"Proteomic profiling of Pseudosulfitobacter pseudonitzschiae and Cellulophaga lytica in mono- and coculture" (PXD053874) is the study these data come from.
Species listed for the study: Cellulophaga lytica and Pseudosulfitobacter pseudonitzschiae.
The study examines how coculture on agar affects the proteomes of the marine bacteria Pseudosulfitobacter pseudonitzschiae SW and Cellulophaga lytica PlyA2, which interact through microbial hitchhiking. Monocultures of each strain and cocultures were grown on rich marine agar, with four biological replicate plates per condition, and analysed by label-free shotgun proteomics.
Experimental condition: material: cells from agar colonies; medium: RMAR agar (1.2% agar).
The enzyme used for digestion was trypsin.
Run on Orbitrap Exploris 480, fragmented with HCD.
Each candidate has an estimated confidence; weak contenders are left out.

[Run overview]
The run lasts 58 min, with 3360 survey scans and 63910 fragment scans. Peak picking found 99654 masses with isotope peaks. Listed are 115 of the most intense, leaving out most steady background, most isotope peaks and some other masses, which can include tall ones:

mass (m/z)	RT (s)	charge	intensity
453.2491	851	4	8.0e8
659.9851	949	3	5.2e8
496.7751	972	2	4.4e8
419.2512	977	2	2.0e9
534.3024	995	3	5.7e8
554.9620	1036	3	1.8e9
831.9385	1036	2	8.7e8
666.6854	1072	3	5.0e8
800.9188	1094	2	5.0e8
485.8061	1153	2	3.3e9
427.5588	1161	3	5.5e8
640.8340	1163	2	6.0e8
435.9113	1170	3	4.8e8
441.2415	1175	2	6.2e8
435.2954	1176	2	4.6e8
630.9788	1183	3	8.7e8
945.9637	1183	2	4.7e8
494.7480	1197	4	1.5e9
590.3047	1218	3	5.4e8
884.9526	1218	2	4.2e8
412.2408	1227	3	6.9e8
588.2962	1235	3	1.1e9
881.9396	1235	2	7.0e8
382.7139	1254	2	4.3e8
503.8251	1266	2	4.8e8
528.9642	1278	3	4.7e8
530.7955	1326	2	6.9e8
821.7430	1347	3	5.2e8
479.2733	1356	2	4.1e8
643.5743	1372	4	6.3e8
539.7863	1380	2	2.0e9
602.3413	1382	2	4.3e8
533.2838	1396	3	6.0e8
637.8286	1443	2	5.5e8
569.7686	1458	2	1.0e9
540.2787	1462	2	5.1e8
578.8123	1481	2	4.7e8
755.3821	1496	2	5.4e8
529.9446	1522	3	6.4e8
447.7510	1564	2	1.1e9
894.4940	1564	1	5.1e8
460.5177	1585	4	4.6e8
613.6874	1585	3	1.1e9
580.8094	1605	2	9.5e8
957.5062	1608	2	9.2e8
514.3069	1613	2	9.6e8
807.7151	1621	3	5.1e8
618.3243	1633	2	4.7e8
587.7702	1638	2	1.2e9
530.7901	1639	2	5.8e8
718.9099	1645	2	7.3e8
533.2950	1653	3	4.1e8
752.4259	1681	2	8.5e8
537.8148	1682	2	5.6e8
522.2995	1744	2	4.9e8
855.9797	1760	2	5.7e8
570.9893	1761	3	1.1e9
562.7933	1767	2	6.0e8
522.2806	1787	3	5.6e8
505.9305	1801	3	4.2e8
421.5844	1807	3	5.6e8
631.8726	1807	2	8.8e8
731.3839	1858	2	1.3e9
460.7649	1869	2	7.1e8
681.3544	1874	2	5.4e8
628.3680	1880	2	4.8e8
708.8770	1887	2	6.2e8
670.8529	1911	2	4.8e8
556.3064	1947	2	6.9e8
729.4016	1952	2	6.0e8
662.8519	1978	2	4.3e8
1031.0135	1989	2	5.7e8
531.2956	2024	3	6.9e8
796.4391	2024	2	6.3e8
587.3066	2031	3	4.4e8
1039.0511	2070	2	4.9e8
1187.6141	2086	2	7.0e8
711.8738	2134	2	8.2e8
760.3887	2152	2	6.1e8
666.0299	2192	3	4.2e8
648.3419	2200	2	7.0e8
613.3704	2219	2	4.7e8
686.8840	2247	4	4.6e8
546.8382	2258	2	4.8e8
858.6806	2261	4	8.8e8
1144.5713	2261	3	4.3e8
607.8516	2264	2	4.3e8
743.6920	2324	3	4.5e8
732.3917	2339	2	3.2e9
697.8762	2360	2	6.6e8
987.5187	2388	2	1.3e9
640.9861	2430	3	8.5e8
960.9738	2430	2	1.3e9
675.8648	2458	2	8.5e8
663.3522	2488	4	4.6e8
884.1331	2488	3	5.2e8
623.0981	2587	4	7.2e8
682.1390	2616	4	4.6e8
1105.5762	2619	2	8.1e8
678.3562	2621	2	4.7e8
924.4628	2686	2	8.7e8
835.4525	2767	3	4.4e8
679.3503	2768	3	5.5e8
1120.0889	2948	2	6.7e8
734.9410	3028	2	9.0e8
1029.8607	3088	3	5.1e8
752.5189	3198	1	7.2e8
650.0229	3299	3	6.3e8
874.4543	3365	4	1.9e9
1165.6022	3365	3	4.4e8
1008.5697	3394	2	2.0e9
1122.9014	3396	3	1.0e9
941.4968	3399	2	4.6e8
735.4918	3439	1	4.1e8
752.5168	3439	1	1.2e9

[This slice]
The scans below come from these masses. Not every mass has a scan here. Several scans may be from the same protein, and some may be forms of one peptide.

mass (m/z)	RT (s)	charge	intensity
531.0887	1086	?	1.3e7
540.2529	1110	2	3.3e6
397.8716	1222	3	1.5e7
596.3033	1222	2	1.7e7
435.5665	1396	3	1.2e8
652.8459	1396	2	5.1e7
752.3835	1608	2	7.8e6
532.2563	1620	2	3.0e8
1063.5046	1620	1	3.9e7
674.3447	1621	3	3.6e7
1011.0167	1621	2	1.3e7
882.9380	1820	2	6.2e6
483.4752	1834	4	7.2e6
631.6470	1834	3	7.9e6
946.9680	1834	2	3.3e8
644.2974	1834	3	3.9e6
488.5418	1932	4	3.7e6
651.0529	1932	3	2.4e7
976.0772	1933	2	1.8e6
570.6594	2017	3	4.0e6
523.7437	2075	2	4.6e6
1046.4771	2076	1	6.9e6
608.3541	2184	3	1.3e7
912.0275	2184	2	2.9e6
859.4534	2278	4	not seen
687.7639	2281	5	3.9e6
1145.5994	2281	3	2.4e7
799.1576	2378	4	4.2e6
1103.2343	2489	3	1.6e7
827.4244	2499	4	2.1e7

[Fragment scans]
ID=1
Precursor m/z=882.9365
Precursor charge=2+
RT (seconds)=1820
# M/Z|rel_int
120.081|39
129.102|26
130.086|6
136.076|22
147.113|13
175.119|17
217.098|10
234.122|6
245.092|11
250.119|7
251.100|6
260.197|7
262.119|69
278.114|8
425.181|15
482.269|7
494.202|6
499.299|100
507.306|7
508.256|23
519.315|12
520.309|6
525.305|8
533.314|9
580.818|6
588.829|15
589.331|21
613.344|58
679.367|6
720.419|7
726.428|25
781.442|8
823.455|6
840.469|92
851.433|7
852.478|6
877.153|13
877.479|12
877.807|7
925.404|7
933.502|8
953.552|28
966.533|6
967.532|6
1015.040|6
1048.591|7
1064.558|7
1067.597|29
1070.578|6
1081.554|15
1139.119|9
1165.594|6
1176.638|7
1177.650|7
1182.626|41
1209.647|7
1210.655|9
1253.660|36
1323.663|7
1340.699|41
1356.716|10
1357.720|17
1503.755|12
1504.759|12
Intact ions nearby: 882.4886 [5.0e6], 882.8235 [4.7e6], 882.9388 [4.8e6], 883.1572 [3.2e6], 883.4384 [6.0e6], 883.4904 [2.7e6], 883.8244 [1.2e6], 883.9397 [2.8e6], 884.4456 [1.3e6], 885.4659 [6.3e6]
Top hit: FNYSADNINLNPNIR - 99%
From: Glutamate dehydrogenase (Celly_1161, F0RFP1)
Explained peaks: 499.299: y(4), 840.469: y(7), 262.119: b(2), 613.344: y(5), 1182.626: y(10), 1340.699: y(12), 120.081: imm(F), 1253.660: y(11), 1067.597: y(9), 953.552: y(8), 726.428: y(6), 136.076: imm(Y), 175.119: y(1), 425.181: b(3), 1504.759: y(13)+i, 1503.755: y(13), 245.092: b(2)-NH3, 278.114: internal NY, 1323.663: y(12)-NH3, 482.269: y(4)-NH3, 925.404: b(8), 250.119: internal NY-CO, 494.202: b(4)-H2O, 1165.594: y(10)-NH3, 234.122: a(2)

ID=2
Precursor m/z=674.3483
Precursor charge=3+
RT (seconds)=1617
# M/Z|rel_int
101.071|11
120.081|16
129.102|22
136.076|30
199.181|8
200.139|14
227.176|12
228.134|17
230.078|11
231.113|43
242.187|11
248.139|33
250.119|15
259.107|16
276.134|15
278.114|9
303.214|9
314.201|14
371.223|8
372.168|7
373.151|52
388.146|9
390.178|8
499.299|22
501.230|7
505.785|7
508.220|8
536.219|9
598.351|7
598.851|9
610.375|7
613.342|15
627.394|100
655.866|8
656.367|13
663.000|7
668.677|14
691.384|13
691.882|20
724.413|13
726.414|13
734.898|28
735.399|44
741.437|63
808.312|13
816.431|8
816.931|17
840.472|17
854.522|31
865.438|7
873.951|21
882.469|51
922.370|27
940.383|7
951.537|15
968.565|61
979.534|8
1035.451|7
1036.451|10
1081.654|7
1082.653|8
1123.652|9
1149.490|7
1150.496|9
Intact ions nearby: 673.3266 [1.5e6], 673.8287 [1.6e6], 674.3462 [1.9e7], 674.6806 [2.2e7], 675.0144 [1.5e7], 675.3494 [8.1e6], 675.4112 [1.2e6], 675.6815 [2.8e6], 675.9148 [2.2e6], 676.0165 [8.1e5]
Top hit: QFNYSADNINLNPNIRK - 99%
From: Glutamate dehydrogenase (Celly_1161, F0RFP1)
Explained peaks: 627.394: y(5), 741.437: y(6), 968.565: y(8), 373.151: b(3)-NH3, 735.399: y(13)(2+)+i, 248.139: a(2), 854.522: y(7), 136.076: imm(Y), 734.898: y(13)(2+), 922.370: b(8)-H2O, 129.102: y(1)-H2O, 691.882: y(12)(2+)+i, 228.134: internal NI, 120.081: imm(F), 259.107: b(2)-NH3, 951.537: y(8)-NH3, 276.134: b(2), 250.119: internal NY-CO, 200.139: y(3)-NH3(2+), 668.677: precursor-NH3(3+), 314.201: y(5)(2+), 724.413: y(6)-NH3, 691.384: y(12)(2+), 101.071: a(1), 230.078: internal DN, 303.214: y(2), 388.146: internal SADN, 536.219: b(4)-NH3, 598.851: y(10)(2+)+i, 278.114: internal NY, 1150.496: b(10)-H2O+i, 390.178: b(3), 655.866: y(11)(2+), 371.223: y(6)(2+), 816.431: y(14)(2+), 1082.653: y(9)+i, 940.383: b(8), 598.351: y(10)(2+), 1035.451: b(9)-H2O, 1081.654: y(9), 1149.490: b(10)-H2O, 372.168: b(3)-H2O

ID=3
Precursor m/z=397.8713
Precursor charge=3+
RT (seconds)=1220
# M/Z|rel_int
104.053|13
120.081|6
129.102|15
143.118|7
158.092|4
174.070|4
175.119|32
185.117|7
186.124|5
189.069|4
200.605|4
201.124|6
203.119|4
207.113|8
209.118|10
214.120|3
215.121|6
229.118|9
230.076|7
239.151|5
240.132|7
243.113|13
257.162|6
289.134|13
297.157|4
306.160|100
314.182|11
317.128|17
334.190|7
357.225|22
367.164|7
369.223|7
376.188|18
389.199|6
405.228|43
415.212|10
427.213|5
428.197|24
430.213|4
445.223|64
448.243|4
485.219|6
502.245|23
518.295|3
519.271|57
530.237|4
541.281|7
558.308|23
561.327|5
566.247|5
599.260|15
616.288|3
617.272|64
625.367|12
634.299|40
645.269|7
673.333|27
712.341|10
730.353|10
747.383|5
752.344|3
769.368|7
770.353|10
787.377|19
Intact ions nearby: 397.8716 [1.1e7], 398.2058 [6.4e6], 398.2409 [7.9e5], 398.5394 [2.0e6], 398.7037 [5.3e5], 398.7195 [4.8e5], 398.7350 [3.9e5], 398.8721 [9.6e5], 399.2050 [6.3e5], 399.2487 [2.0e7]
Top hit: KQGMLDNVMR - 99%
From: Glutamate dehydrogenase (Celly_1161, F0RFP1)
Explained peaks: 306.160: y(2), 445.223: b(4), 617.272: y(5)-NH3, 519.271: y(4), 405.228: y(3), 634.299: y(5), 175.119: y(1), 673.333: b(6), 428.197: b(4)-NH3, 502.245: y(4)-NH3, 558.308: b(5), 787.377: b(7), 317.128: internal QGM, 104.053: imm(M), 289.134: y(2)-NH3, 314.182: b(3), 730.353: y(6)-NH3, 770.353: b(7)-NH3, 229.118: internal LD, 230.076: internal DN, 769.368: b(7)-H2O, 541.281: b(5)-NH3, 240.132: b(2)-NH3, 201.124: internal LD-CO, 120.081: b(2)-H2O(2+), 257.162: b(2), 239.151: b(2)-H2O, 186.124: internal NV-CO, 747.383: y(6), 427.213: b(4)-H2O, 430.213: internal QGML, 158.092: y(1)-NH3, 189.069: internal GM, 203.119: y(3)(2+), 297.157: b(3)-NH3, 214.120: internal NV, 616.288: y(5)-H2O

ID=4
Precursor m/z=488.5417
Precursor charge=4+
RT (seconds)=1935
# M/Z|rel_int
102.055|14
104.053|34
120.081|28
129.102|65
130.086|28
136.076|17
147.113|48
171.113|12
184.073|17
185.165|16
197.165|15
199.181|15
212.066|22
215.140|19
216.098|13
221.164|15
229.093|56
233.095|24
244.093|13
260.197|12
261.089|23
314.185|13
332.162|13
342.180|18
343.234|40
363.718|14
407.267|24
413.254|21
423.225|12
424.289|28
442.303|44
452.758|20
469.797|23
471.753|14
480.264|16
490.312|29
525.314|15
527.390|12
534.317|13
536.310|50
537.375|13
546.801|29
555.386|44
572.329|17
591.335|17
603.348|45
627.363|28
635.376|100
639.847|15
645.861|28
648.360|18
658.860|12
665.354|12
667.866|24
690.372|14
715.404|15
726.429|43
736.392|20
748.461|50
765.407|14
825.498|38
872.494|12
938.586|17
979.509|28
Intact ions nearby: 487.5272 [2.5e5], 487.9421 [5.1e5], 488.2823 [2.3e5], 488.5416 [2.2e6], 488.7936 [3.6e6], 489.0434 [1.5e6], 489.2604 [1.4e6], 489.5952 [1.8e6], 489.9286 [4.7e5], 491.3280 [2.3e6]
Top hit: KILSITNNELVVHFPVK - 99%
From: Glutamate dehydrogenase (Celly_1161, F0RFP1)
Explained peaks: 129.102: y(1)-H2O, 147.113: y(1), 442.303: b(4), 555.386: b(5), 726.429: y(6), 343.234: y(3), 825.498: y(7), 627.363: y(5), 120.081: imm(F), 130.086: y(1)-NH3, 424.289: b(4)-H2O, 469.797: y(8)(2+), 413.254: y(7)(2+), 648.360: y(11)(2+), 938.586: y(8), 591.335: y(10)(2+), 639.847: y(11)-NH3(2+), 525.314: y(9)-H2O(2+), 690.372: y(12)-NH3(2+), 363.718: y(6)(2+), 102.055: imm(E), 534.317: y(9)(2+), 314.185: y(5)(2+), 537.375: b(5)-H2O, 527.390: a(5)

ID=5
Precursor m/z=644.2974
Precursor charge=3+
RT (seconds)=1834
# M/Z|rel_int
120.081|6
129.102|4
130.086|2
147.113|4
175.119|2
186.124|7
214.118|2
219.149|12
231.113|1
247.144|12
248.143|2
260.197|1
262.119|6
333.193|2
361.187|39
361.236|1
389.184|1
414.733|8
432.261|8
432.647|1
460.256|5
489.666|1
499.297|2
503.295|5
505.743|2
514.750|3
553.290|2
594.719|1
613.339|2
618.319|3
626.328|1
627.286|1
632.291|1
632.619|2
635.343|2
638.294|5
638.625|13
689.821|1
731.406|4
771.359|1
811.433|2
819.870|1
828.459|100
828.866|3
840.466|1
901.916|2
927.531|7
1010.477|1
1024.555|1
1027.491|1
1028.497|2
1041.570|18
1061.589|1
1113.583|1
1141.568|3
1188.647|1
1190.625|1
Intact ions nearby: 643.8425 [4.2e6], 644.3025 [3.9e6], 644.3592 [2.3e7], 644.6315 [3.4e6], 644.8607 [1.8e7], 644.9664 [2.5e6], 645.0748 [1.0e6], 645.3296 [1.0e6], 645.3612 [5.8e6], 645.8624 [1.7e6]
Top hit: QFNYSADNINLNPNIR with a calcium ion in place of two protons (+37.947 Da); the site is not settled - 40%; other - 60%
From: Glutamate dehydrogenase (Celly_1161, F0RFP1), if the peptide is right
Explained peaks: 638.625: precursor-NH3(3+), 120.081: imm(F), 638.294: precursor-H2O(3+), 499.297: y(4), 175.119: y(1), 901.916: y(15)(2+), 613.339: y(5), 689.821: y(12)(2+), 771.359: y(13)(2+), 840.466: y(7)

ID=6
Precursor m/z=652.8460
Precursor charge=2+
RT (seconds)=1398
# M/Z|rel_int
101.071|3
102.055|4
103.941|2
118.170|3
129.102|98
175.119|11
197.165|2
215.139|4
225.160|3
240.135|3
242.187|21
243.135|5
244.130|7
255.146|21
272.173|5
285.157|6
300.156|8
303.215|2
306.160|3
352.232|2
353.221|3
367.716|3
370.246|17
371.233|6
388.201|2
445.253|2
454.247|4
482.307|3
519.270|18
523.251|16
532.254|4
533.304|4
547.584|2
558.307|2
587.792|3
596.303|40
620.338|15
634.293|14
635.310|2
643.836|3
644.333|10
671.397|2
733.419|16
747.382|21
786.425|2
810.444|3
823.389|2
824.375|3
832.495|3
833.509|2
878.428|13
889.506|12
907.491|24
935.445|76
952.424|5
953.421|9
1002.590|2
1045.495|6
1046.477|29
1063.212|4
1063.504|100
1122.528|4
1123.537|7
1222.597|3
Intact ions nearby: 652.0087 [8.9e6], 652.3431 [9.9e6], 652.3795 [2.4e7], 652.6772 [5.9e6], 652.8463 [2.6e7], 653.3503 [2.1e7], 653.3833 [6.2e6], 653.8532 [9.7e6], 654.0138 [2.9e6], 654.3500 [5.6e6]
Against scan 3, this peptide measures about 113.09 Da heavier. Recurring here: that scan's y(1), y(2), y(4), y(5) and y(6). Shifted by that mass: scan 3's b(2) to 370.246 (b(3) here), b(4) to 558.307 (b(5) here), b(5) to 671.397 (b(6) here), b(6) to 786.425 (b(7) here).
Top hit: LKQGMLDNVMR - 99%
From: Glutamate dehydrogenase (Celly_1161, F0RFP1)
Explained peaks: 1063.504: y(9), 935.445: y(8), 596.303: y(10)(2+), 1046.477: y(9)-NH3, 242.187: b(2), 747.382: y(6), 519.270: y(4), 370.246: b(3), 523.251: y(9)-H2O(2+), 634.293: y(5), 878.428: y(7), 175.119: y(1), 644.333: precursor-NH3(2+), 1045.495: y(9)-H2O, 532.254: y(9)(2+), 306.160: y(2), 225.160: b(2)-NH3, 587.792: y(10)-NH3(2+), 353.221: b(3)-NH3, 643.836: precursor-H2O(2+), 101.071: imm(Q), 352.232: b(3)-H2O, 786.425: b(7), 671.397: b(6), 558.307: b(5), 388.201: y(3)-NH3

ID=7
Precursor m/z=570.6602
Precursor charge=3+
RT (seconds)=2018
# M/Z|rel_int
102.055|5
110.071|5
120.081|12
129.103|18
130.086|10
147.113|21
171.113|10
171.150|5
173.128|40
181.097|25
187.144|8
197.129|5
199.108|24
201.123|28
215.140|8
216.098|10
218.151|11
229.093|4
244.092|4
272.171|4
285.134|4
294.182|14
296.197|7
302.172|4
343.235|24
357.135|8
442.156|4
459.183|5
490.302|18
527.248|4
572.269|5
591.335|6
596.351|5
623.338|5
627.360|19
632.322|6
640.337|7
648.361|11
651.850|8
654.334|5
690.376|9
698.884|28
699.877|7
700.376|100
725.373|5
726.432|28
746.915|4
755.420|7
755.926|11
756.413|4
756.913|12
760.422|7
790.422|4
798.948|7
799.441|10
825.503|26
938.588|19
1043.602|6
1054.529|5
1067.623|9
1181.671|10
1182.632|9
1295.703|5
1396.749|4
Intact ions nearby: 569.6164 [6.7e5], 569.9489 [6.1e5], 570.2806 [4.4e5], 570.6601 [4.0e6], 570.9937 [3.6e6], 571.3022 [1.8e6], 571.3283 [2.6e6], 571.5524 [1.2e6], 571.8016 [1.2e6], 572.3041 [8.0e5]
Relative to scan 4, this peptide measures about 241.18 Da lighter. Shared peaks include that scan's y(1), y(3), y(5), y(6), y(7), y(8), y(10)(2+) and y(11)(2+). Shifted by that mass: scan 4's b(4) to 201.123 (b(2) here).
Top hit: LSITNNELVVHFPVK - 99%
From: Glutamate dehydrogenase (Celly_1161, F0RFP1)
Explained peaks: 173.128: a(2), 726.432: y(6), 698.884: y(12)(2+), 201.123: b(2), 825.503: y(7), 343.235: y(3), 147.113: y(1), 627.360: y(5), 938.588: y(8), 129.103: y(1)-H2O, 490.302: y(4), 120.081: imm(F), 648.361: y(11)(2+), 755.926: y(13)(2+)+i, 130.086: y(1)-NH3, 1181.671: y(10), 216.098: internal TN, 690.376: y(12)-NH3(2+), 1067.623: y(9), 215.140: internal IT, 187.144: internal IT-CO, 798.948: y(14)(2+), 755.420: y(13)(2+), 296.197: b(3)-H2O, 591.335: y(10)(2+), 102.055: imm(E), 197.129: internal PV, 459.183: internal TNNE, 1295.703: y(11), 110.071: imm(H), 790.422: y(14)-NH3(2+), 229.093: internal NN, 1396.749: y(12), 244.092: internal NE, 285.134: internal HF, 746.915: y(13)-NH3(2+), 302.172: internal SIT

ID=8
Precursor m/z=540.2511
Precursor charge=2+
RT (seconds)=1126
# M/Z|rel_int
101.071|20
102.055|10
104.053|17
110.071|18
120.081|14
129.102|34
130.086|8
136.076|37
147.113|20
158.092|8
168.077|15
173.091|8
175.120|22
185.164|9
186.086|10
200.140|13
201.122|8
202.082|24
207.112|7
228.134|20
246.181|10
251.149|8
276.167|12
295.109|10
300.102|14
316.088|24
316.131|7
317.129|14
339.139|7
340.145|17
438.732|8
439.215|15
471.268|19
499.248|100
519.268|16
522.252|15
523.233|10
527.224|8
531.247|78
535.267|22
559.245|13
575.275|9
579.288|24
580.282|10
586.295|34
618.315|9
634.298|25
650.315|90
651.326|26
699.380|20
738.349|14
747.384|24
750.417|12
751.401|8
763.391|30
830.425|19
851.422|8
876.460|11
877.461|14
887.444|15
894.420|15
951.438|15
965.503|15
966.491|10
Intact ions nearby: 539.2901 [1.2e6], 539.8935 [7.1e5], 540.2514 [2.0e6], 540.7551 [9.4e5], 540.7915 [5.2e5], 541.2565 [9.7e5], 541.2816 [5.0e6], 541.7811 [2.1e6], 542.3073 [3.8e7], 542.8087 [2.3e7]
Top hit: QGMLDNVM[Oxidation]R - 75%; QGM[Oxidation]LDNVMR - 25%
From: Glutamate dehydrogenase (Celly_1161, F0RFP1)
Explained peaks for the first candidate: 531.247: precursor-H2O(2+), 586.295: y(5)-CH4SO, 535.267: y(4), 175.120: y(1), 699.380: y(6)-CH4SO, 101.071: a(1), 471.268: y(4)-CH4SO, 830.425: y(7)-CH4SO, 104.053: imm(M), 887.444: y(8)-CH4SO, 168.077: b(2)-H2O, 894.420: y(7), 951.438: y(8), 317.129: b(3), 300.102: b(3)-NH3, 186.086: b(2), 158.092: a(2)

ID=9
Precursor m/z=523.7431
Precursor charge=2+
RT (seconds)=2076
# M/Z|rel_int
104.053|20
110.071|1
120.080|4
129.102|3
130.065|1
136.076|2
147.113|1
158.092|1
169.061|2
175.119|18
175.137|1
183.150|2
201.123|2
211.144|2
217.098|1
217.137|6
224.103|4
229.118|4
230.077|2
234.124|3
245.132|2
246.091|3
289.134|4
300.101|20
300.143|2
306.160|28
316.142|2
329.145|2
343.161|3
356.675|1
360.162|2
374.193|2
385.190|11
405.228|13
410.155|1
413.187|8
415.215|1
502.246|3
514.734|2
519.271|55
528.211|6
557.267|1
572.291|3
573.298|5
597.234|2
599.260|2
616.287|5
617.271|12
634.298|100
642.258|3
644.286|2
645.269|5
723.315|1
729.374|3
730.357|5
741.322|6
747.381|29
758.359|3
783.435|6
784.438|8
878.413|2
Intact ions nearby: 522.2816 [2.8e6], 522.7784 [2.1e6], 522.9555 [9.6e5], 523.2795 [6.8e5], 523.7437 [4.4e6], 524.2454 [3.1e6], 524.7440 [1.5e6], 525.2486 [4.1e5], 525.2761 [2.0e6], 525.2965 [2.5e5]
Against scan 3, this peptide measures about 145.12 Da lighter. Recurring here: scan 3's y(1), y(2), y(3), y(4), y(5) and y(6). Moved by the same mass: that scan's b(3) to 169.061 (b(2) here), b(4) to 300.101 (b(3) here), b(5) to 413.187 (b(4) here), b(6) to 528.211 (b(5) here), b(7) to 642.258 (b(6) here).
Top hit: [Gln->pyro-Glu]-QGMLDNVMR - 99%
From: Glutamate dehydrogenase (Celly_1161, F0RFP1)
Explained peaks: 634.298: y(5), 519.271: y(4), 747.381: y(6), 306.160: y(2), 300.101: b(3), 104.053: imm(M), 175.119: y(1), 405.228: y(3), 617.271: y(5)-NH3, 385.190: a(4), 413.187: b(4), 741.322: b(7), 217.137: internal ML-CO, 528.211: b(5), 616.287: y(5)-H2O, 730.357: y(6)-NH3, 229.118: internal LD, 289.134: y(2)-NH3, 502.246: y(4)-NH3, 343.161: internal LDN, 642.258: b(6), 729.374: y(6)-H2O, 360.162: internal MLD, 374.193: y(6)(2+), 329.145: internal DNV, 169.061: b(2), 230.077: internal DN, 201.123: internal LD-CO, 514.734: precursor-H2O(2+), 245.132: internal ML, 158.092: y(1)-NH3, 723.315: b(7)-H2O

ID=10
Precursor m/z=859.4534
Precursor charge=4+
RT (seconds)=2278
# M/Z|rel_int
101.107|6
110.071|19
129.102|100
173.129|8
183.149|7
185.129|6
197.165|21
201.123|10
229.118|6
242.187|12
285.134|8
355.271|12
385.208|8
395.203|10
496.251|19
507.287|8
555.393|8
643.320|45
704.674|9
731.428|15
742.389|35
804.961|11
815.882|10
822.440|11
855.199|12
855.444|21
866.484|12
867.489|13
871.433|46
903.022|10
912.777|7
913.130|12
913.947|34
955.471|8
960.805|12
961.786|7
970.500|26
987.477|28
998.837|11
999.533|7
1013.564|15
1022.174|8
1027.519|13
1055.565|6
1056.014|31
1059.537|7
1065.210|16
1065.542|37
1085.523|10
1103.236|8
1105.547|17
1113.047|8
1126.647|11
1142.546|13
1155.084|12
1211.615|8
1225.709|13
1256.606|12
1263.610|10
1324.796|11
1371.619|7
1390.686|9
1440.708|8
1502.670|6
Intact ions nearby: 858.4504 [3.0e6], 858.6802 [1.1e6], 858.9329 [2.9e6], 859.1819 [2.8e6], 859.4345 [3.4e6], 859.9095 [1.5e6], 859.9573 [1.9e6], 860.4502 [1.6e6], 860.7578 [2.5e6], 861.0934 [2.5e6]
Against scan 4, the neutral mass is about 1483.65 Da heavier. Shared peaks include that scan's b(5). Shifted by that mass, divided by the ion's charge: scan 4's y(5)(2+) to 1056.014 (y(18)(2+) here), y(6)(2+) to 1105.547 (y(19)(2+) here), y(7)(2+) to 1155.084 (y(20)(2+) here), y(8)(2+) to 1211.615 (y(21)(2+) here).
Top hit: KILSITNNELVVHFPVKMDNGDVEVFTGYR - 99%
From: Glutamate dehydrogenase (Celly_1161, F0RFP1)
Explained peaks: 871.433: y(7), 643.320: y(5), 1065.542: y(28)(3+)+i, 742.389: y(6), 913.947: y(16)(2+), 1056.014: y(18)(2+), 987.477: y(17)(2+), 970.500: y(8), 855.444: precursor-NH3(4+)+i, 110.071: imm(H), 496.251: y(4), 1105.547: y(19)(2+), 1065.210: y(28)(3+), 1013.564: b(9), 731.428: b(13)(2+), 867.489: b(8)-NH3, 1027.519: y(27)(3+), 1225.709: b(11), 1142.546: y(10), 1256.606: y(11), 855.199: precursor-NH3(4+), 960.805: y(25)(3+), 355.271: b(3), 1155.084: y(20)(2+), 242.187: b(2), 804.961: b(14)(2+), 822.440: b(22)(3+), 1126.647: b(10), 1324.796: b(12), 395.203: y(3), 1085.523: y(9), 815.882: y(14)(2+), 201.123: internal LS, 903.022: b(16)(2+), 507.287: b(9)(2+), 555.393: b(5), 1211.615: y(21)(2+), 173.129: internal LS-CO, 285.134: internal HF, 1440.708: y(25)(2+), 1371.619: y(12), 229.118: internal VE, 1502.670: y(13), 101.107: a(1)

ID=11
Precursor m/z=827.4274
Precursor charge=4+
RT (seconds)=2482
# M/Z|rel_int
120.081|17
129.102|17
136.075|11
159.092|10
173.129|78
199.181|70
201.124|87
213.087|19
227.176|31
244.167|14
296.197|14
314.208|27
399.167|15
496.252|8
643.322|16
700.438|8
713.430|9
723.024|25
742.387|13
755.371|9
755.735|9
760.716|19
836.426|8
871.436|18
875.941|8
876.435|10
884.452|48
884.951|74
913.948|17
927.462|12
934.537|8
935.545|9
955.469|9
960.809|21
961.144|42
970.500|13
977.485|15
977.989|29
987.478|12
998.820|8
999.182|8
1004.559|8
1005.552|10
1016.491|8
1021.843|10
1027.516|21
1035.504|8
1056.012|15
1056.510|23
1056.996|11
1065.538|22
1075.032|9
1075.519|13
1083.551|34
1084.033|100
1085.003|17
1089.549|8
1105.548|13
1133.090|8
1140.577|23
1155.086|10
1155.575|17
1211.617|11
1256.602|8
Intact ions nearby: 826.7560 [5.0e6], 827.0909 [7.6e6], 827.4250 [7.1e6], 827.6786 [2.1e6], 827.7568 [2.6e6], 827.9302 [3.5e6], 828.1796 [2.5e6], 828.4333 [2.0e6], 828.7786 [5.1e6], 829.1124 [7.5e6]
Compared with scan 10, the neutral mass is about 128.10 Da lighter. Shared peaks include scan 10's y(16)(2+), y(17)(2+), y(18)(2+), y(19)(2+), y(20)(2+), y(21)(2+), y(25)(3+) and y(27)(3+).
Top hit: ILSITNNELVVHFPVKMDNGDVEVFTGYR - 99%
From: Glutamate dehydrogenase (Celly_1161, F0RFP1)
Explained peaks: 199.181: a(2), 961.144: y(25)(3+)+i, 227.176: b(2), 314.208: b(3), 1056.510: y(18)(2+)+i, 960.809: y(25)(3+), 1027.516: y(27)(3+), 871.436: y(7), 913.948: y(16)(2+), 120.081: imm(F), 643.322: y(5), 1056.012: y(18)(2+), 296.197: b(3)-H2O, 1105.548: y(19)(2+), 970.500: y(8), 742.387: y(6), 987.478: y(17)(2+), 136.075: imm(Y), 1211.617: y(21)(2+), 1155.086: y(20)(2+), 1256.602: y(11), 496.252: y(4)

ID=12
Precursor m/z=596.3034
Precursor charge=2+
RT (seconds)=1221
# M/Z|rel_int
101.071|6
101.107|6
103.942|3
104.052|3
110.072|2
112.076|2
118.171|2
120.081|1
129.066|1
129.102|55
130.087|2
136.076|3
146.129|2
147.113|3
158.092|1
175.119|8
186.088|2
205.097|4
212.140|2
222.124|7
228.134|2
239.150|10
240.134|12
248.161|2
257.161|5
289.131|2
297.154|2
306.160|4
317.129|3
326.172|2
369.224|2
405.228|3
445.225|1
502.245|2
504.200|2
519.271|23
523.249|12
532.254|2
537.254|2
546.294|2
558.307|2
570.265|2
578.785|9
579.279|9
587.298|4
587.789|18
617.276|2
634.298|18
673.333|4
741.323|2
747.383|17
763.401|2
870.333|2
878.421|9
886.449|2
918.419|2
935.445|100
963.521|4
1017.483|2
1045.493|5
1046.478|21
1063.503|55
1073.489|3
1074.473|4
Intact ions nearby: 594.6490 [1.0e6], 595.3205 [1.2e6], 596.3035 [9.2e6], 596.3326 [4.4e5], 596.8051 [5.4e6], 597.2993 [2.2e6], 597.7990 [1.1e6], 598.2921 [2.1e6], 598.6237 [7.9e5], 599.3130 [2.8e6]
Same neutral mass as scan 3, in a different charge state and at about the same time. Shared peaks include that scan's b(5), b(6), y(1), y(2), y(3), y(4), y(5) and y(6).
Top hit: KQGMLDNVMR - 99%
From: Glutamate dehydrogenase (Celly_1161, F0RFP1)
Explained peaks: 935.445: y(8), 1063.503: y(9), 519.271: y(4), 1046.478: y(9)-NH3, 634.298: y(5), 587.789: precursor-NH3(2+), 747.383: y(6), 523.249: y(9)-H2O(2+), 240.134: b(2)-NH3, 239.150: b(2)-H2O, 878.421: y(7), 175.119: y(1), 101.071: imm(Q), 101.107: a(1), 257.161: b(2), 1045.493: y(9)-H2O, 587.298: precursor-H2O(2+), 673.333: b(6), 306.160: y(2), 104.052: imm(M), 317.129: internal QGM, 405.228: y(3), 532.254: y(9)(2+), 289.131: y(2)-NH3, 886.449: b(8), 918.419: y(8)-NH3, 297.154: b(3)-NH3, 502.245: y(4)-NH3, 186.088: internal QG, 617.276: y(5)-NH3, 1017.483: b(9), 558.307: b(5), 445.225: b(4), 158.092: y(1)-NH3

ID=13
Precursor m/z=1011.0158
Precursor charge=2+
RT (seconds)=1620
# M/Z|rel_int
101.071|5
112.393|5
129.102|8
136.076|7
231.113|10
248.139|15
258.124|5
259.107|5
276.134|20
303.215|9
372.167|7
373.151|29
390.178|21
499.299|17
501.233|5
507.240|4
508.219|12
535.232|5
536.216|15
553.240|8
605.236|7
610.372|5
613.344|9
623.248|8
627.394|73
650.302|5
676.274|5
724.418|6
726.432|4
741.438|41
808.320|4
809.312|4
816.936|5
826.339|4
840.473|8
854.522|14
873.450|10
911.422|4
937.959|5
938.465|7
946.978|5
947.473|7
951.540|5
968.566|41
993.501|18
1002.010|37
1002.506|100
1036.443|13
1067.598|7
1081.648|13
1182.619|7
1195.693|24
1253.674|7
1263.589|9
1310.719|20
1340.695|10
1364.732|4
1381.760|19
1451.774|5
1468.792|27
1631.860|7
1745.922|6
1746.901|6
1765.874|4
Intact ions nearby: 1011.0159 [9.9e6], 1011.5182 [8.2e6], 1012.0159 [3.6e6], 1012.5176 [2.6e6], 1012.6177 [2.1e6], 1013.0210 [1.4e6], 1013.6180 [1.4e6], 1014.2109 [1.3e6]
The same neutral mass as scan 2, in a different charge state and at about the same time. Recurring here: that scan's b(2), b(3), y(2), y(5), y(6), y(7), y(8) and y(9).
Top hit: QFNYSADNINLNPNIRK - 99%
From: Glutamate dehydrogenase (Celly_1161, F0RFP1)
Explained peaks: 1002.506: precursor-NH3(2+), 627.394: y(5), 968.566: y(8), 741.438: y(6), 1002.010: precursor-H2O(2+), 373.151: b(3)-NH3, 1468.792: y(13), 1195.693: y(10), 390.178: b(3), 276.134: b(2), 1310.719: y(11), 1381.760: y(12), 536.216: b(4)-NH3, 248.139: a(2), 854.522: y(7), 1081.648: y(9), 1036.443: b(9)-NH3, 873.450: y(15)(2+), 303.215: y(2), 623.248: b(5)-NH3, 129.102: y(1)-H2O, 553.240: b(4), 136.076: imm(Y), 947.473: y(16)(2+)+i, 372.167: b(3)-H2O, 1631.860: y(14), 938.465: y(16)-NH3(2+), 724.418: y(6)-NH3, 951.540: y(8)-NH3, 610.372: y(5)-NH3, 259.107: b(2)-NH3, 937.959: b(16)(2+), 258.124: b(2)-H2O, 1451.774: y(13)-NH3, 535.232: b(4)-H2O, 946.978: y(16)(2+), 101.071: a(1), 809.312: b(7)-NH3, 1364.732: y(12)-NH3, 808.320: b(7)-H2O, 826.339: b(7)

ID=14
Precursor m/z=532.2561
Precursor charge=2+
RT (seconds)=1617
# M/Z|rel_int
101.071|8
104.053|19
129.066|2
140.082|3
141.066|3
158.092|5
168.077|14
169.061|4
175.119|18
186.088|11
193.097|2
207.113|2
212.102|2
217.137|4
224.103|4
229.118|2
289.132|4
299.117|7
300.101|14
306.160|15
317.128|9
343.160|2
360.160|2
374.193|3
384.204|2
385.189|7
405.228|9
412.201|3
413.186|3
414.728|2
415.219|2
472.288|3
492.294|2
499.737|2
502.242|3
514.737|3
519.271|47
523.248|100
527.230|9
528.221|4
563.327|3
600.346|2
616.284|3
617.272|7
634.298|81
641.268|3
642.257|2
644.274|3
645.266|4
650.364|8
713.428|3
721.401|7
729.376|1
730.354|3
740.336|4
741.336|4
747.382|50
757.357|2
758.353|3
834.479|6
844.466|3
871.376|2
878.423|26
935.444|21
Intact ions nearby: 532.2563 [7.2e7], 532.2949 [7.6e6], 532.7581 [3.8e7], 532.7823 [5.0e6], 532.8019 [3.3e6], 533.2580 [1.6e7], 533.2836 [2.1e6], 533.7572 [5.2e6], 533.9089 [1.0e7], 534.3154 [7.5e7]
Against scan 9, this peptide measures about 17.03 Da heavier. The peaks in common include scan 9's y(1), y(2), y(3), y(4), y(5), y(6) and y(6)(2+). Moved by the same mass: that scan's b(2) to 186.088, b(3) to 317.128, b(7) to 758.353.
Top hit: QGMLDNVMR - 99%
From: Glutamate dehydrogenase (Celly_1161, F0RFP1)
Explained peaks: 523.248: precursor-H2O(2+), 634.298: y(5), 747.382: y(6), 519.271: y(4), 878.423: y(7), 935.444: y(8), 104.053: imm(M), 175.119: y(1), 306.160: y(2), 300.101: b(3)-NH3, 168.077: b(2)-H2O, 186.088: b(2), 317.128: b(3), 527.230: b(5)-H2O, 405.228: y(3), 101.071: a(1), 617.272: y(5)-NH3, 299.117: b(3)-H2O, 158.092: a(2), 169.061: b(2)-NH3, 289.132: a(3), 740.336: b(7)-H2O, 413.186: b(4)-NH3, 730.354: y(6)-NH3, 616.284: y(5)-H2O, 412.201: b(4)-H2O, 641.268: b(6)-H2O, 502.242: y(4)-NH3, 374.193: y(6)(2+), 758.353: b(7), 343.160: internal LDN, 871.376: b(8)-H2O, 229.118: internal LD, 642.257: b(6)-NH3, 360.160: internal MLD, 729.376: y(6)-H2O

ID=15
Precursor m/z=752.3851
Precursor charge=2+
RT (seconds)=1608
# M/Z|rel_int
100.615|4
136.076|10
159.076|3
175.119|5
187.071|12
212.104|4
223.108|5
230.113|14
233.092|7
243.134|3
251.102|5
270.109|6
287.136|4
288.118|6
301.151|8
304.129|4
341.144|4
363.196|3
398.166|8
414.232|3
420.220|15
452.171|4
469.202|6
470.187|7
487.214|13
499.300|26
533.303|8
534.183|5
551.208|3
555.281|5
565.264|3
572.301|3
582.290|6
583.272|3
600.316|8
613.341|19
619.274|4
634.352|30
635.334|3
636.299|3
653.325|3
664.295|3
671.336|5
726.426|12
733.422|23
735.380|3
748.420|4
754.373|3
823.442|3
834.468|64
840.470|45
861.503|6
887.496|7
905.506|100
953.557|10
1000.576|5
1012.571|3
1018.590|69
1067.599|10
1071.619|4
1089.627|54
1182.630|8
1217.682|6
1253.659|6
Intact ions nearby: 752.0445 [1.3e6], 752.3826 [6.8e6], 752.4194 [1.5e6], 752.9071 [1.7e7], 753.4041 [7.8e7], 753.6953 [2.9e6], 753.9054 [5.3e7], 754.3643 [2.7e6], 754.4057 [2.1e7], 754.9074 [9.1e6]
Compared with scan 1, this peptide measures about 261.10 Da lighter. Shared peaks include that scan's y(4), y(5), y(6), y(7), y(8), y(9), y(10) and y(11). Shifted by that mass: that scan's b(8) to 664.295 (b(6) here).
Top hit: YSADNINLNPNIR - 99%
From: Glutamate dehydrogenase (Celly_1161, F0RFP1)
Explained peaks: 840.470: y(7), 499.300: y(4), 613.341: y(5), 726.426: y(6), 953.557: y(8), 136.076: imm(Y), 1067.599: y(9), 1182.630: y(10), 233.092: b(2)-H2O, 1253.659: y(11), 251.102: b(2), 175.119: y(1), 534.183: b(5)-NH3, 223.108: a(2), 304.129: b(3)-H2O, 636.299: a(6), 664.295: b(6), 551.208: b(5), 823.442: y(7)-NH3

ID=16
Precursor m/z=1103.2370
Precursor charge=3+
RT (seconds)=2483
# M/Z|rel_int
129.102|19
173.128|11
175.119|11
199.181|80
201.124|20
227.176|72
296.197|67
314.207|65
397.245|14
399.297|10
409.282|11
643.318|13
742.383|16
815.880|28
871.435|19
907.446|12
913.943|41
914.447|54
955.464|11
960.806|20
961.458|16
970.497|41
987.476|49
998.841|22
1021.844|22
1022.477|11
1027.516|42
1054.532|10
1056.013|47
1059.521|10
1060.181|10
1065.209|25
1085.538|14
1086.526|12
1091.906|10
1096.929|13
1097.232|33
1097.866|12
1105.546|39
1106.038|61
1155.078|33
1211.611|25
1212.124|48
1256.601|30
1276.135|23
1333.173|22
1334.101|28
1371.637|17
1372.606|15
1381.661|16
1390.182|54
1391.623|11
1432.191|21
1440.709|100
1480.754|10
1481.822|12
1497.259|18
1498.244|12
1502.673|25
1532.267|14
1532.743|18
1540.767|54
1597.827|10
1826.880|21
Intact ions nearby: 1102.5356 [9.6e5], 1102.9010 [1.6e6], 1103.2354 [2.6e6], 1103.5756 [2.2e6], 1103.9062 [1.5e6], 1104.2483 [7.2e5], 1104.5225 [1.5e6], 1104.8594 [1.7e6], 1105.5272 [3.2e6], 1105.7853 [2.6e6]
Top hit: ILSITNNELVVHFPVKMDNGDVEVFTGYR selected as M+1 - 99%
From: Glutamate dehydrogenase (Celly_1161, F0RFP1)
Explained peaks: 1440.709: y(25)(2+), 199.181: a(2), 227.176: b(2), 296.197: b(3)-H2O, 314.207: b(3), 1106.038: y(19)(2+)+i, 1390.182: y(24)(2+), 914.447: y(16)(2+)+i, 1540.767: y(27)(2+), 987.476: y(17)(2+), 1056.013: y(18)(2+), 1027.516: y(27)(3+), 913.943: y(16)(2+), 970.497: y(8), 1105.546: y(19)(2+), 1155.078: y(20)(2+), 1097.232: precursor-NH3(3+), 1256.601: y(11), 815.880: y(14)(2+), 1502.673: y(13), 1211.611: y(21)(2+), 1065.209: y(28)(3+), 1276.135: y(22)(2+), 1333.173: y(23)(2+), 1826.880: y(16), 1432.191: y(25)-NH3(2+), 201.124: internal LS, 871.435: y(7), 1497.259: y(26)(2+), 1371.637: y(12), 742.383: y(6), 1381.661: y(24)-NH3(2+), 1085.538: y(9), 1532.267: y(27)-NH3(2+), 643.318: y(5), 175.119: y(1), 409.282: b(4)-H2O, 173.128: internal LS-CO

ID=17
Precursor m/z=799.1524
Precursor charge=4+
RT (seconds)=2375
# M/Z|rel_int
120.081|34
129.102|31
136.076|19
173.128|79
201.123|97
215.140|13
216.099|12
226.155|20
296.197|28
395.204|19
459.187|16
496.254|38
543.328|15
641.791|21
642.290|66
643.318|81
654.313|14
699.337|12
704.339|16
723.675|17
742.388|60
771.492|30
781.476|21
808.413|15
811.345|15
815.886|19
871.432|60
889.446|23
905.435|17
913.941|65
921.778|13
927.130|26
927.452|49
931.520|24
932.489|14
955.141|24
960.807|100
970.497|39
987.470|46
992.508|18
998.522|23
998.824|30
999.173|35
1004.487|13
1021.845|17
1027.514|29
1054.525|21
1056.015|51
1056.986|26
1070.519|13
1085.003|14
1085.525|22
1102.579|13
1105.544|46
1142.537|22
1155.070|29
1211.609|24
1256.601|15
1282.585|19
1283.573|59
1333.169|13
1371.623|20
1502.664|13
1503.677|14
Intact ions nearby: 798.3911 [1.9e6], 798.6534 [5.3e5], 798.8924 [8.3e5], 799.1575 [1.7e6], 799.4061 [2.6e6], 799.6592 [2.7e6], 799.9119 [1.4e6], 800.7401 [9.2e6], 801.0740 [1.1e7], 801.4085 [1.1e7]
Compared with scan 11, this peptide measures about 113.10 Da lighter. Recurring here: scan 11's y(16)(2+), y(17)(2+), y(18)(2+), y(19)(2+), y(20)(2+), y(21)(2+), y(25)(3+) and y(27)(3+).
Top hit: LSITNNELVVHFPVKMDNGDVEVFTGYR - 90%
From: Glutamate dehydrogenase (Celly_1161, F0RFP1)
Explained peaks: 960.807: y(25)(3+), 201.123: b(2), 643.318: y(5), 173.128: a(2), 913.941: y(16)(2+), 742.388: y(6), 871.432: y(7), 1056.015: y(18)(2+), 1105.544: y(19)(2+), 987.470: y(17)(2+), 970.497: y(8), 496.254: y(4), 120.081: imm(F), 1155.070: y(20)(2+), 1027.514: y(27)(3+), 296.197: b(3)-H2O, 927.130: y(24)(3+), 1211.609: y(21)(2+), 1142.537: y(10), 1085.525: y(9), 1371.623: y(12), 395.204: y(3), 136.076: imm(Y), 815.886: y(14)(2+), 905.435: y(16)-NH3(2+), 459.187: internal TNNE, 704.339: y(18)(3+), 1256.601: y(11), 1503.677: y(13)+i, 1333.169: y(23)(2+), 215.140: internal IT, 1502.664: y(13), 216.099: internal TN

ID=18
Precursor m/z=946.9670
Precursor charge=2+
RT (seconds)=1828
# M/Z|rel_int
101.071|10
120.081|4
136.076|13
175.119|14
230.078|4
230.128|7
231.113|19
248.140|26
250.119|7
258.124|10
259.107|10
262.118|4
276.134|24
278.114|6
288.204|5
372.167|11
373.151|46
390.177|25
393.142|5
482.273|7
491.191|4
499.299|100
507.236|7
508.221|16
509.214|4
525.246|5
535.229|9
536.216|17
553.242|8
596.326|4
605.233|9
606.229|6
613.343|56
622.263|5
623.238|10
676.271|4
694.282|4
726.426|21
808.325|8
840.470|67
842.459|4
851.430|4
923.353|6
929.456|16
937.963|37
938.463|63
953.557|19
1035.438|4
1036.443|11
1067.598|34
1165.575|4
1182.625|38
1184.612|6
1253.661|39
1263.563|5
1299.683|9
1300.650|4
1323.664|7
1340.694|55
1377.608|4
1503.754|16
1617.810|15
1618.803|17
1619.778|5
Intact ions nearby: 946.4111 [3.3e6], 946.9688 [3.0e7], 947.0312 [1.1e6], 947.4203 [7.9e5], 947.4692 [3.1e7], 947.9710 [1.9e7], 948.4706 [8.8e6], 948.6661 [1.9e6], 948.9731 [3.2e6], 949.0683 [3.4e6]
Against scan 1, the neutral mass is about 128.06 Da heavier. Recurring here: scan 1's y(6), y(7), y(8), y(9), y(10), y(11), y(12) and y(13). Moved by the same mass: scan 1's b(2) to 390.177 (b(3) here), b(3) to 553.242 (b(4) here).
Top hit: QFNYSADNINLNPNIR - 99%
From: Glutamate dehydrogenase (Celly_1161, F0RFP1)
Explained peaks: 499.299: y(4), 840.470: y(7), 938.463: precursor-NH3(2+), 613.343: y(5), 1340.694: y(12), 373.151: b(3)-NH3, 1253.661: y(11), 1182.625: y(10), 937.963: precursor-H2O(2+), 1067.598: y(9), 248.140: a(2), 390.177: b(3), 276.134: b(2), 726.426: y(6), 953.557: y(8), 536.216: b(4)-NH3, 1618.803: y(14)+i, 1503.754: y(13), 1617.810: y(14), 175.119: y(1), 136.076: imm(Y), 372.167: b(3)-H2O, 1036.443: b(9)-NH3, 258.124: b(2)-H2O, 259.107: b(2)-NH3, 101.071: a(1), 535.229: b(4)-H2O, 808.325: b(7)-H2O, 553.242: b(4), 482.273: y(4)-NH3, 1323.664: y(12)-NH3, 250.119: internal NY-CO, 278.114: internal NY, 923.353: b(8)-NH3, 622.263: b(5)-H2O, 1263.563: b(11)-NH3, 288.204: y(2), 525.246: a(4), 120.081: imm(F), 262.118: internal FN, 230.078: internal DN, 694.282: b(6)-NH3, 1377.608: b(12)-NH3

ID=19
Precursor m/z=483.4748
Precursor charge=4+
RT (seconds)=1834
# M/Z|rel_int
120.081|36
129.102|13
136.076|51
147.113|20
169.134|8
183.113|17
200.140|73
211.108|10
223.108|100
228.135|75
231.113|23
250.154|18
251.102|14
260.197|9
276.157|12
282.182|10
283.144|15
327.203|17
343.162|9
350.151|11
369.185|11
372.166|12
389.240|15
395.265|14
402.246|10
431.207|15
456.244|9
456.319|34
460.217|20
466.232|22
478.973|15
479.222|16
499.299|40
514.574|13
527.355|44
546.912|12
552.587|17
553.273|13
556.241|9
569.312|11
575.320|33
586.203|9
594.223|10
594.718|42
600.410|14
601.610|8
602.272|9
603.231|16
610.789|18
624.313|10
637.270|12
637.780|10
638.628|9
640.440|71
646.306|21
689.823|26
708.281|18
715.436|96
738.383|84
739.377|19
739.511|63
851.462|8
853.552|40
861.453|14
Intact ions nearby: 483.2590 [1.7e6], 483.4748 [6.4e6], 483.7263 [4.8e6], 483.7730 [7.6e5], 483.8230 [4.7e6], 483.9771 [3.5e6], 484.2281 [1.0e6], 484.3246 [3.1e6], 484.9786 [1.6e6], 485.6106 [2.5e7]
Top hit: QFNYSADNINLNPNIR, carrying a calcium ion in place of two protons (+37.947 Da) at an undetermined site - 40%; other - 60%
From: Glutamate dehydrogenase (Celly_1161, F0RFP1), if the peptide is right
Explained peaks: 136.076: imm(Y), 499.299: y(4), 120.081: imm(F), 689.823: y(12)(2+), 646.306: y(11)(2+), 610.789: y(10)(2+), 250.154: y(4)(2+), 479.222: precursor-NH3(4+), 478.973: precursor-H2O(4+), 372.166: b(3)-H2O, 402.246: y(3), 602.272: y(10)-NH3(2+)

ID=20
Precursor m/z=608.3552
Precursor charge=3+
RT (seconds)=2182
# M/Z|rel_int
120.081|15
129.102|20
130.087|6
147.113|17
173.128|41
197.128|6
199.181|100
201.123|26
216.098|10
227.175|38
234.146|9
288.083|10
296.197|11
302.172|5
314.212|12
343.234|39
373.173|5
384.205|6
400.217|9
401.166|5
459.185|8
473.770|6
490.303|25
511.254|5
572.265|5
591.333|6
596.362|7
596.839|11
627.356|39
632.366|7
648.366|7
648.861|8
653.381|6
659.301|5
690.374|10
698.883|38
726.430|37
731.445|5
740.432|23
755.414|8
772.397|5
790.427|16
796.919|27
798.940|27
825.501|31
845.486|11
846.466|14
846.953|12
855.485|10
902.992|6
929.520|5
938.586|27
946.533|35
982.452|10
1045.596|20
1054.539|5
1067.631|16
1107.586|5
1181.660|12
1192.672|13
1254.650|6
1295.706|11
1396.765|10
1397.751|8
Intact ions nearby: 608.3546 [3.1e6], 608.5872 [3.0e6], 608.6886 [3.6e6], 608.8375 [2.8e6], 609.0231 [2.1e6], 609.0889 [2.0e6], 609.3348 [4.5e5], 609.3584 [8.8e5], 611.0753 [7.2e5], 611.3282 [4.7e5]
Relative to scan 7, the neutral mass is about 113.08 Da heavier. Shared peaks include scan 7's y(10), y(10)(2+), y(11), y(11)(2+), y(12), y(12)(2+), y(13)(2+) and y(14)(2+). Shifted by that mass: that scan's b(2) to 314.212 (b(3) here).
Top hit: ILSITNNELVVHFPVK - 99%
From: Glutamate dehydrogenase (Celly_1161, F0RFP1)
Explained peaks: 199.181: a(2), 173.128: internal LS-CO, 343.234: y(3), 627.356: y(5), 227.175: b(2), 698.883: y(12)(2+), 726.430: y(6), 825.501: y(7), 938.586: y(8), 798.940: y(14)(2+), 201.123: internal LS, 490.303: y(4), 129.102: y(1)-H2O, 147.113: y(1), 790.427: y(14)-NH3(2+), 1067.631: y(9), 120.081: imm(F), 846.466: y(15)-H2O(2+), 1181.660: y(10), 314.212: b(3), 846.953: y(15)-NH3(2+), 296.197: b(3)-H2O, 1295.706: y(11), 216.098: internal TN, 1396.765: y(12), 690.374: y(12)-NH3(2+), 855.485: y(15)(2+), 459.185: internal TNNE, 755.414: y(13)(2+), 648.366: y(11)(2+), 130.087: y(1)-NH3, 384.205: internal VHF, 591.333: y(10)(2+), 197.128: internal PV, 302.172: internal SIT
Probable co-eluting peptide: VGDKVQLVGDDLFVTNVERLSK, 4+, precursor 608.59. Ions: 234.146: y(2), 400.217: b(4), 731.445: y(6), 740.432: b(7), 845.486: y(7), 946.533: y(8), 1045.596: y(9), 1192.672: y(10)

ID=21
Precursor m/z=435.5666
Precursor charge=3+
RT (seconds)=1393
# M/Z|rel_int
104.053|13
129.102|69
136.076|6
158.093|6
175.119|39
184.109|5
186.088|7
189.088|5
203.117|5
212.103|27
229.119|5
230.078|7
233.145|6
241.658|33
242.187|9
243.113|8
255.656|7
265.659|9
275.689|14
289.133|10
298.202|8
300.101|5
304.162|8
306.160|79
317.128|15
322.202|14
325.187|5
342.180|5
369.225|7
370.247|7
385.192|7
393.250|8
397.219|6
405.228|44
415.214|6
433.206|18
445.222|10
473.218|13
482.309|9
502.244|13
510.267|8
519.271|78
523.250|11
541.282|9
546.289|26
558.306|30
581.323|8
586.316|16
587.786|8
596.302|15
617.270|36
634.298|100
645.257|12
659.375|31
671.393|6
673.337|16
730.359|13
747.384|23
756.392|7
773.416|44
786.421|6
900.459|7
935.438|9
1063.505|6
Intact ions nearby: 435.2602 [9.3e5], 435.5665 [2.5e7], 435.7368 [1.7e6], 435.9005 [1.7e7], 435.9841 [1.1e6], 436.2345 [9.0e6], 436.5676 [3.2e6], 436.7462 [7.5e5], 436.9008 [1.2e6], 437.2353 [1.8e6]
The same neutral mass as scan 6, at another charge and at about the same time. Recurring here: scan 6's y(1), y(2), y(4), y(5), y(6), y(8), y(9) and y(10)(2+).
Top hit: LKQGMLDNVMR - 99%
From: Glutamate dehydrogenase (Celly_1161, F0RFP1)
Explained peaks: 634.298: y(5), 306.160: y(2), 519.271: y(4), 405.228: y(3), 175.119: y(1), 617.270: y(5)-NH3, 558.306: b(5), 747.384: y(6), 317.128: internal QGM, 596.302: y(10)(2+), 104.053: imm(M), 502.244: y(4)-NH3, 730.359: y(6)-NH3, 523.250: y(9)-H2O(2+), 445.222: internal KQGM, 289.133: y(2)-NH3, 242.187: b(2), 935.438: y(8), 541.282: b(5)-NH3, 587.786: y(10)-NH3(2+), 900.459: b(8), 370.247: b(3), 186.088: internal QG, 230.078: internal DN, 786.421: b(7), 158.093: y(1)-NH3, 1063.505: y(9), 671.393: b(6), 203.117: y(3)(2+), 229.119: internal LD

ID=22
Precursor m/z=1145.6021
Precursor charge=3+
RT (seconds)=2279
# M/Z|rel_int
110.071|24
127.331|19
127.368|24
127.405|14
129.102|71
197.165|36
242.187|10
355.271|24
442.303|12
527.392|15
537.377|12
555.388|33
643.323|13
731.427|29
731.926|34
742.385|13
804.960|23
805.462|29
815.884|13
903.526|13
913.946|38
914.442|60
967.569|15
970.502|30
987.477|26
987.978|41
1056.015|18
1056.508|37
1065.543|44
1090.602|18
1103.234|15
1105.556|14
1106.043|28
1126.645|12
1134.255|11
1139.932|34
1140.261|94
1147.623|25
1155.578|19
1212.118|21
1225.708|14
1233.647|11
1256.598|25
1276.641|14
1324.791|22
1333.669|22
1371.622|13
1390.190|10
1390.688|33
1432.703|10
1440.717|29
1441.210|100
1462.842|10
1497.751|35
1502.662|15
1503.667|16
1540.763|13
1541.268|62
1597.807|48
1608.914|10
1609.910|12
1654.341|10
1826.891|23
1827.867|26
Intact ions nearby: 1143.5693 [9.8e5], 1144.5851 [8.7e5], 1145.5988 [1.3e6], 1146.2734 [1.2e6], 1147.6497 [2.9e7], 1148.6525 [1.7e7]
Same neutral mass as scan 10, at another charge and at about the same time. The peaks in common include that scan's y(12), y(13), y(14)(2+), y(16)(2+), y(17)(2+), y(18)(2+), y(19)(2+) and y(25)(2+).
Top hit: KILSITNNELVVHFPVKMDNGDVEVFTGYR - 99%
From: Glutamate dehydrogenase (Celly_1161, F0RFP1)
Explained peaks: 1140.261: precursor-NH3(3+)+i, 914.442: y(16)(2+)+i, 987.978: y(17)(2+)+i, 913.946: y(16)(2+), 1056.508: y(18)(2+)+i, 1139.932: precursor-NH3(3+), 731.926: b(13)(2+)+i, 555.388: b(5), 970.502: y(8), 731.427: b(13)(2+), 1440.717: y(25)(2+), 805.462: b(14)(2+)+i, 987.477: y(17)(2+), 1256.598: y(11), 355.271: b(3), 110.071: imm(H), 1826.891: y(16), 804.960: b(14)(2+), 1324.791: b(12), 1056.015: y(18)(2+), 1503.667: y(13)+i, 1502.662: y(13), 527.392: a(5), 1105.556: y(19)(2+), 1225.708: b(11), 1371.622: y(12), 643.323: y(5), 815.884: y(14)(2+), 1540.763: y(27)(2+), 742.385: y(6), 442.303: b(4), 1126.645: b(10), 537.377: b(5)-H2O, 1609.910: b(14)+i, 1608.914: b(14), 242.187: b(2), 1390.190: y(24)(2+)

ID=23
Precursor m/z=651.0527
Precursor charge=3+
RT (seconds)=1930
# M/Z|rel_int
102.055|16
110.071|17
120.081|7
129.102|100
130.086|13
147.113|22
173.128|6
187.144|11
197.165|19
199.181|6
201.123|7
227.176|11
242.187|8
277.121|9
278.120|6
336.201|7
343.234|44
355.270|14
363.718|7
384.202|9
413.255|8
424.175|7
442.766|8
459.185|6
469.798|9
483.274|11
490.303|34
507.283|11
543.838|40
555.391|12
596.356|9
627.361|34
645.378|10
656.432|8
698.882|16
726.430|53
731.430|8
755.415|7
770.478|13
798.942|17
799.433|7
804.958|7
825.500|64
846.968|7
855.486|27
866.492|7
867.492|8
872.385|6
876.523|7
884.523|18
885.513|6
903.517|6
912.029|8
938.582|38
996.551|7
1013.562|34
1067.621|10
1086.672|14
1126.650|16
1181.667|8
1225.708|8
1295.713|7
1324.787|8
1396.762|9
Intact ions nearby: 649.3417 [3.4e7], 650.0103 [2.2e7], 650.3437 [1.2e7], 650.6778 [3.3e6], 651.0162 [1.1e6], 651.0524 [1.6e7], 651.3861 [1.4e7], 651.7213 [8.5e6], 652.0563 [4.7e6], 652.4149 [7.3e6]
Same neutral mass as scan 4, in a different charge state and at about the same time. Recurring here: scan 4's y(3), y(5), y(6), y(6)(2+), y(7), y(7)(2+), y(8) and y(8)(2+).
Top hit: KILSITNNELVVHFPVK - 99%
From: Glutamate dehydrogenase (Celly_1161, F0RFP1)
Explained peaks: 129.102: y(1)-H2O, 825.500: y(7), 726.430: y(6), 343.234: y(3), 938.582: y(8), 627.361: y(5), 1013.562: b(9), 490.303: y(4), 855.486: y(15)(2+), 147.113: y(1), 884.523: b(8), 798.942: y(14)(2+), 110.071: imm(H), 698.882: y(12)(2+), 1126.650: b(10), 102.055: imm(E), 355.270: b(3), 770.478: b(7), 130.086: y(1)-NH3, 555.391: b(5), 507.283: b(9)(2+), 483.274: internal VVHF, 227.176: internal IL, 1067.621: y(9), 645.378: precursor-NH3(3+), 1396.762: y(12), 469.798: y(8)(2+), 384.202: internal VHF, 1225.708: b(11), 912.029: y(16)(2+), 1181.667: y(10), 867.492: b(8)-NH3, 413.255: y(7)(2+), 242.187: b(2), 442.766: b(8)(2+), 656.432: b(6), 731.430: b(13)(2+), 1324.787: b(12), 120.081: imm(F), 846.968: y(15)-NH3(2+), 1295.713: y(11), 804.958: b(14)(2+), 336.201: internal VVH, 363.718: y(6)(2+), 201.123: internal LS, 173.128: internal LS-CO, 199.181: internal IL-CO, 459.185: internal TNNE, 903.517: y(16)-NH3(2+)

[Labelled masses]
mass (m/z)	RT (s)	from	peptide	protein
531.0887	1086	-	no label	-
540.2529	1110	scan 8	QGMLDNVM[Oxidation]R (site uncertain)	Glutamate dehydrogenase (F0RFP1)
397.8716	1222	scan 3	KQGMLDNVMR	Glutamate dehydrogenase (F0RFP1)
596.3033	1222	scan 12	KQGMLDNVMR	Glutamate dehydrogenase (F0RFP1)
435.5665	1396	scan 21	LKQGMLDNVMR	Glutamate dehydrogenase (F0RFP1)
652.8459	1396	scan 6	LKQGMLDNVMR	Glutamate dehydrogenase (F0RFP1)
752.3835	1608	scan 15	YSADNINLNPNIR	Glutamate dehydrogenase (F0RFP1)
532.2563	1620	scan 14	QGMLDNVMR	Glutamate dehydrogenase (F0RFP1)
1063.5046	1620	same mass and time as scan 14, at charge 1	QGMLDNVMR	Glutamate dehydrogenase (F0RFP1)
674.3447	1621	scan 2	QFNYSADNINLNPNIRK	Glutamate dehydrogenase (F0RFP1)
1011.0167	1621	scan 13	QFNYSADNINLNPNIRK	Glutamate dehydrogenase (F0RFP1)
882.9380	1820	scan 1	FNYSADNINLNPNIR	Glutamate dehydrogenase (F0RFP1)
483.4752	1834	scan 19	QFNYSADNINLNPNIR + a calcium ion in place of two protons (+37.947 Da) (site open) (only a guess)	Glutamate dehydrogenase (F0RFP1), if the peptide is right
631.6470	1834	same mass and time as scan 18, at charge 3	QFNYSADNINLNPNIR	Glutamate dehydrogenase (F0RFP1)
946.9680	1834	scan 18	QFNYSADNINLNPNIR	Glutamate dehydrogenase (F0RFP1)
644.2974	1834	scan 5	QFNYSADNINLNPNIR with a calcium ion in place of two protons (+37.947 Da); the site is not settled (only a guess)	Glutamate dehydrogenase (F0RFP1), if the peptide is right
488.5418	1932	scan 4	KILSITNNELVVHFPVK	Glutamate dehydrogenase (F0RFP1)
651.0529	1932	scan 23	KILSITNNELVVHFPVK	Glutamate dehydrogenase (F0RFP1)
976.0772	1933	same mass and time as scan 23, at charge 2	KILSITNNELVVHFPVK	Glutamate dehydrogenase (F0RFP1)
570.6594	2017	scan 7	LSITNNELVVHFPVK	Glutamate dehydrogenase (F0RFP1)
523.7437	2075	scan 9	[Gln->pyro-Glu]-QGMLDNVMR	Glutamate dehydrogenase (F0RFP1)
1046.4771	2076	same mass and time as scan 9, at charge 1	[Gln->pyro-Glu]-QGMLDNVMR	Glutamate dehydrogenase (F0RFP1)
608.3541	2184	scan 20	ILSITNNELVVHFPVK	Glutamate dehydrogenase (F0RFP1)
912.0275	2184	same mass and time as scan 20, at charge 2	ILSITNNELVVHFPVK	Glutamate dehydrogenase (F0RFP1)
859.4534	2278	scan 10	KILSITNNELVVHFPVKMDNGDVEVFTGYR	Glutamate dehydrogenase (F0RFP1)
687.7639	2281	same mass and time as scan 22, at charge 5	KILSITNNELVVHFPVKMDNGDVEVFTGYR	Glutamate dehydrogenase (F0RFP1)
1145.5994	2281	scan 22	KILSITNNELVVHFPVKMDNGDVEVFTGYR	Glutamate dehydrogenase (F0RFP1)
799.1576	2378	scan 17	LSITNNELVVHFPVKMDNGDVEVFTGYR	Glutamate dehydrogenase (F0RFP1)
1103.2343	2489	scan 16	ILSITNNELVVHFPVKMDNGDVEVFTGYR selected as M+1	Glutamate dehydrogenase (F0RFP1)
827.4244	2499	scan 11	ILSITNNELVVHFPVKMDNGDVEVFTGYR	Glutamate dehydrogenase (F0RFP1)

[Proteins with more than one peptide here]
- Scans 1, 2, 3, 4, 6, 7, 8, 9, 10, 11, 12, 13, 14, 15, 16, 17, 18, 20, 21, 22 and 23: 13 peptides of Glutamate dehydrogenase (Celly_1161, F0RFP1). These scans cover residues 9-65 of its 427 residues. Scans 5 and 19 may belong here too.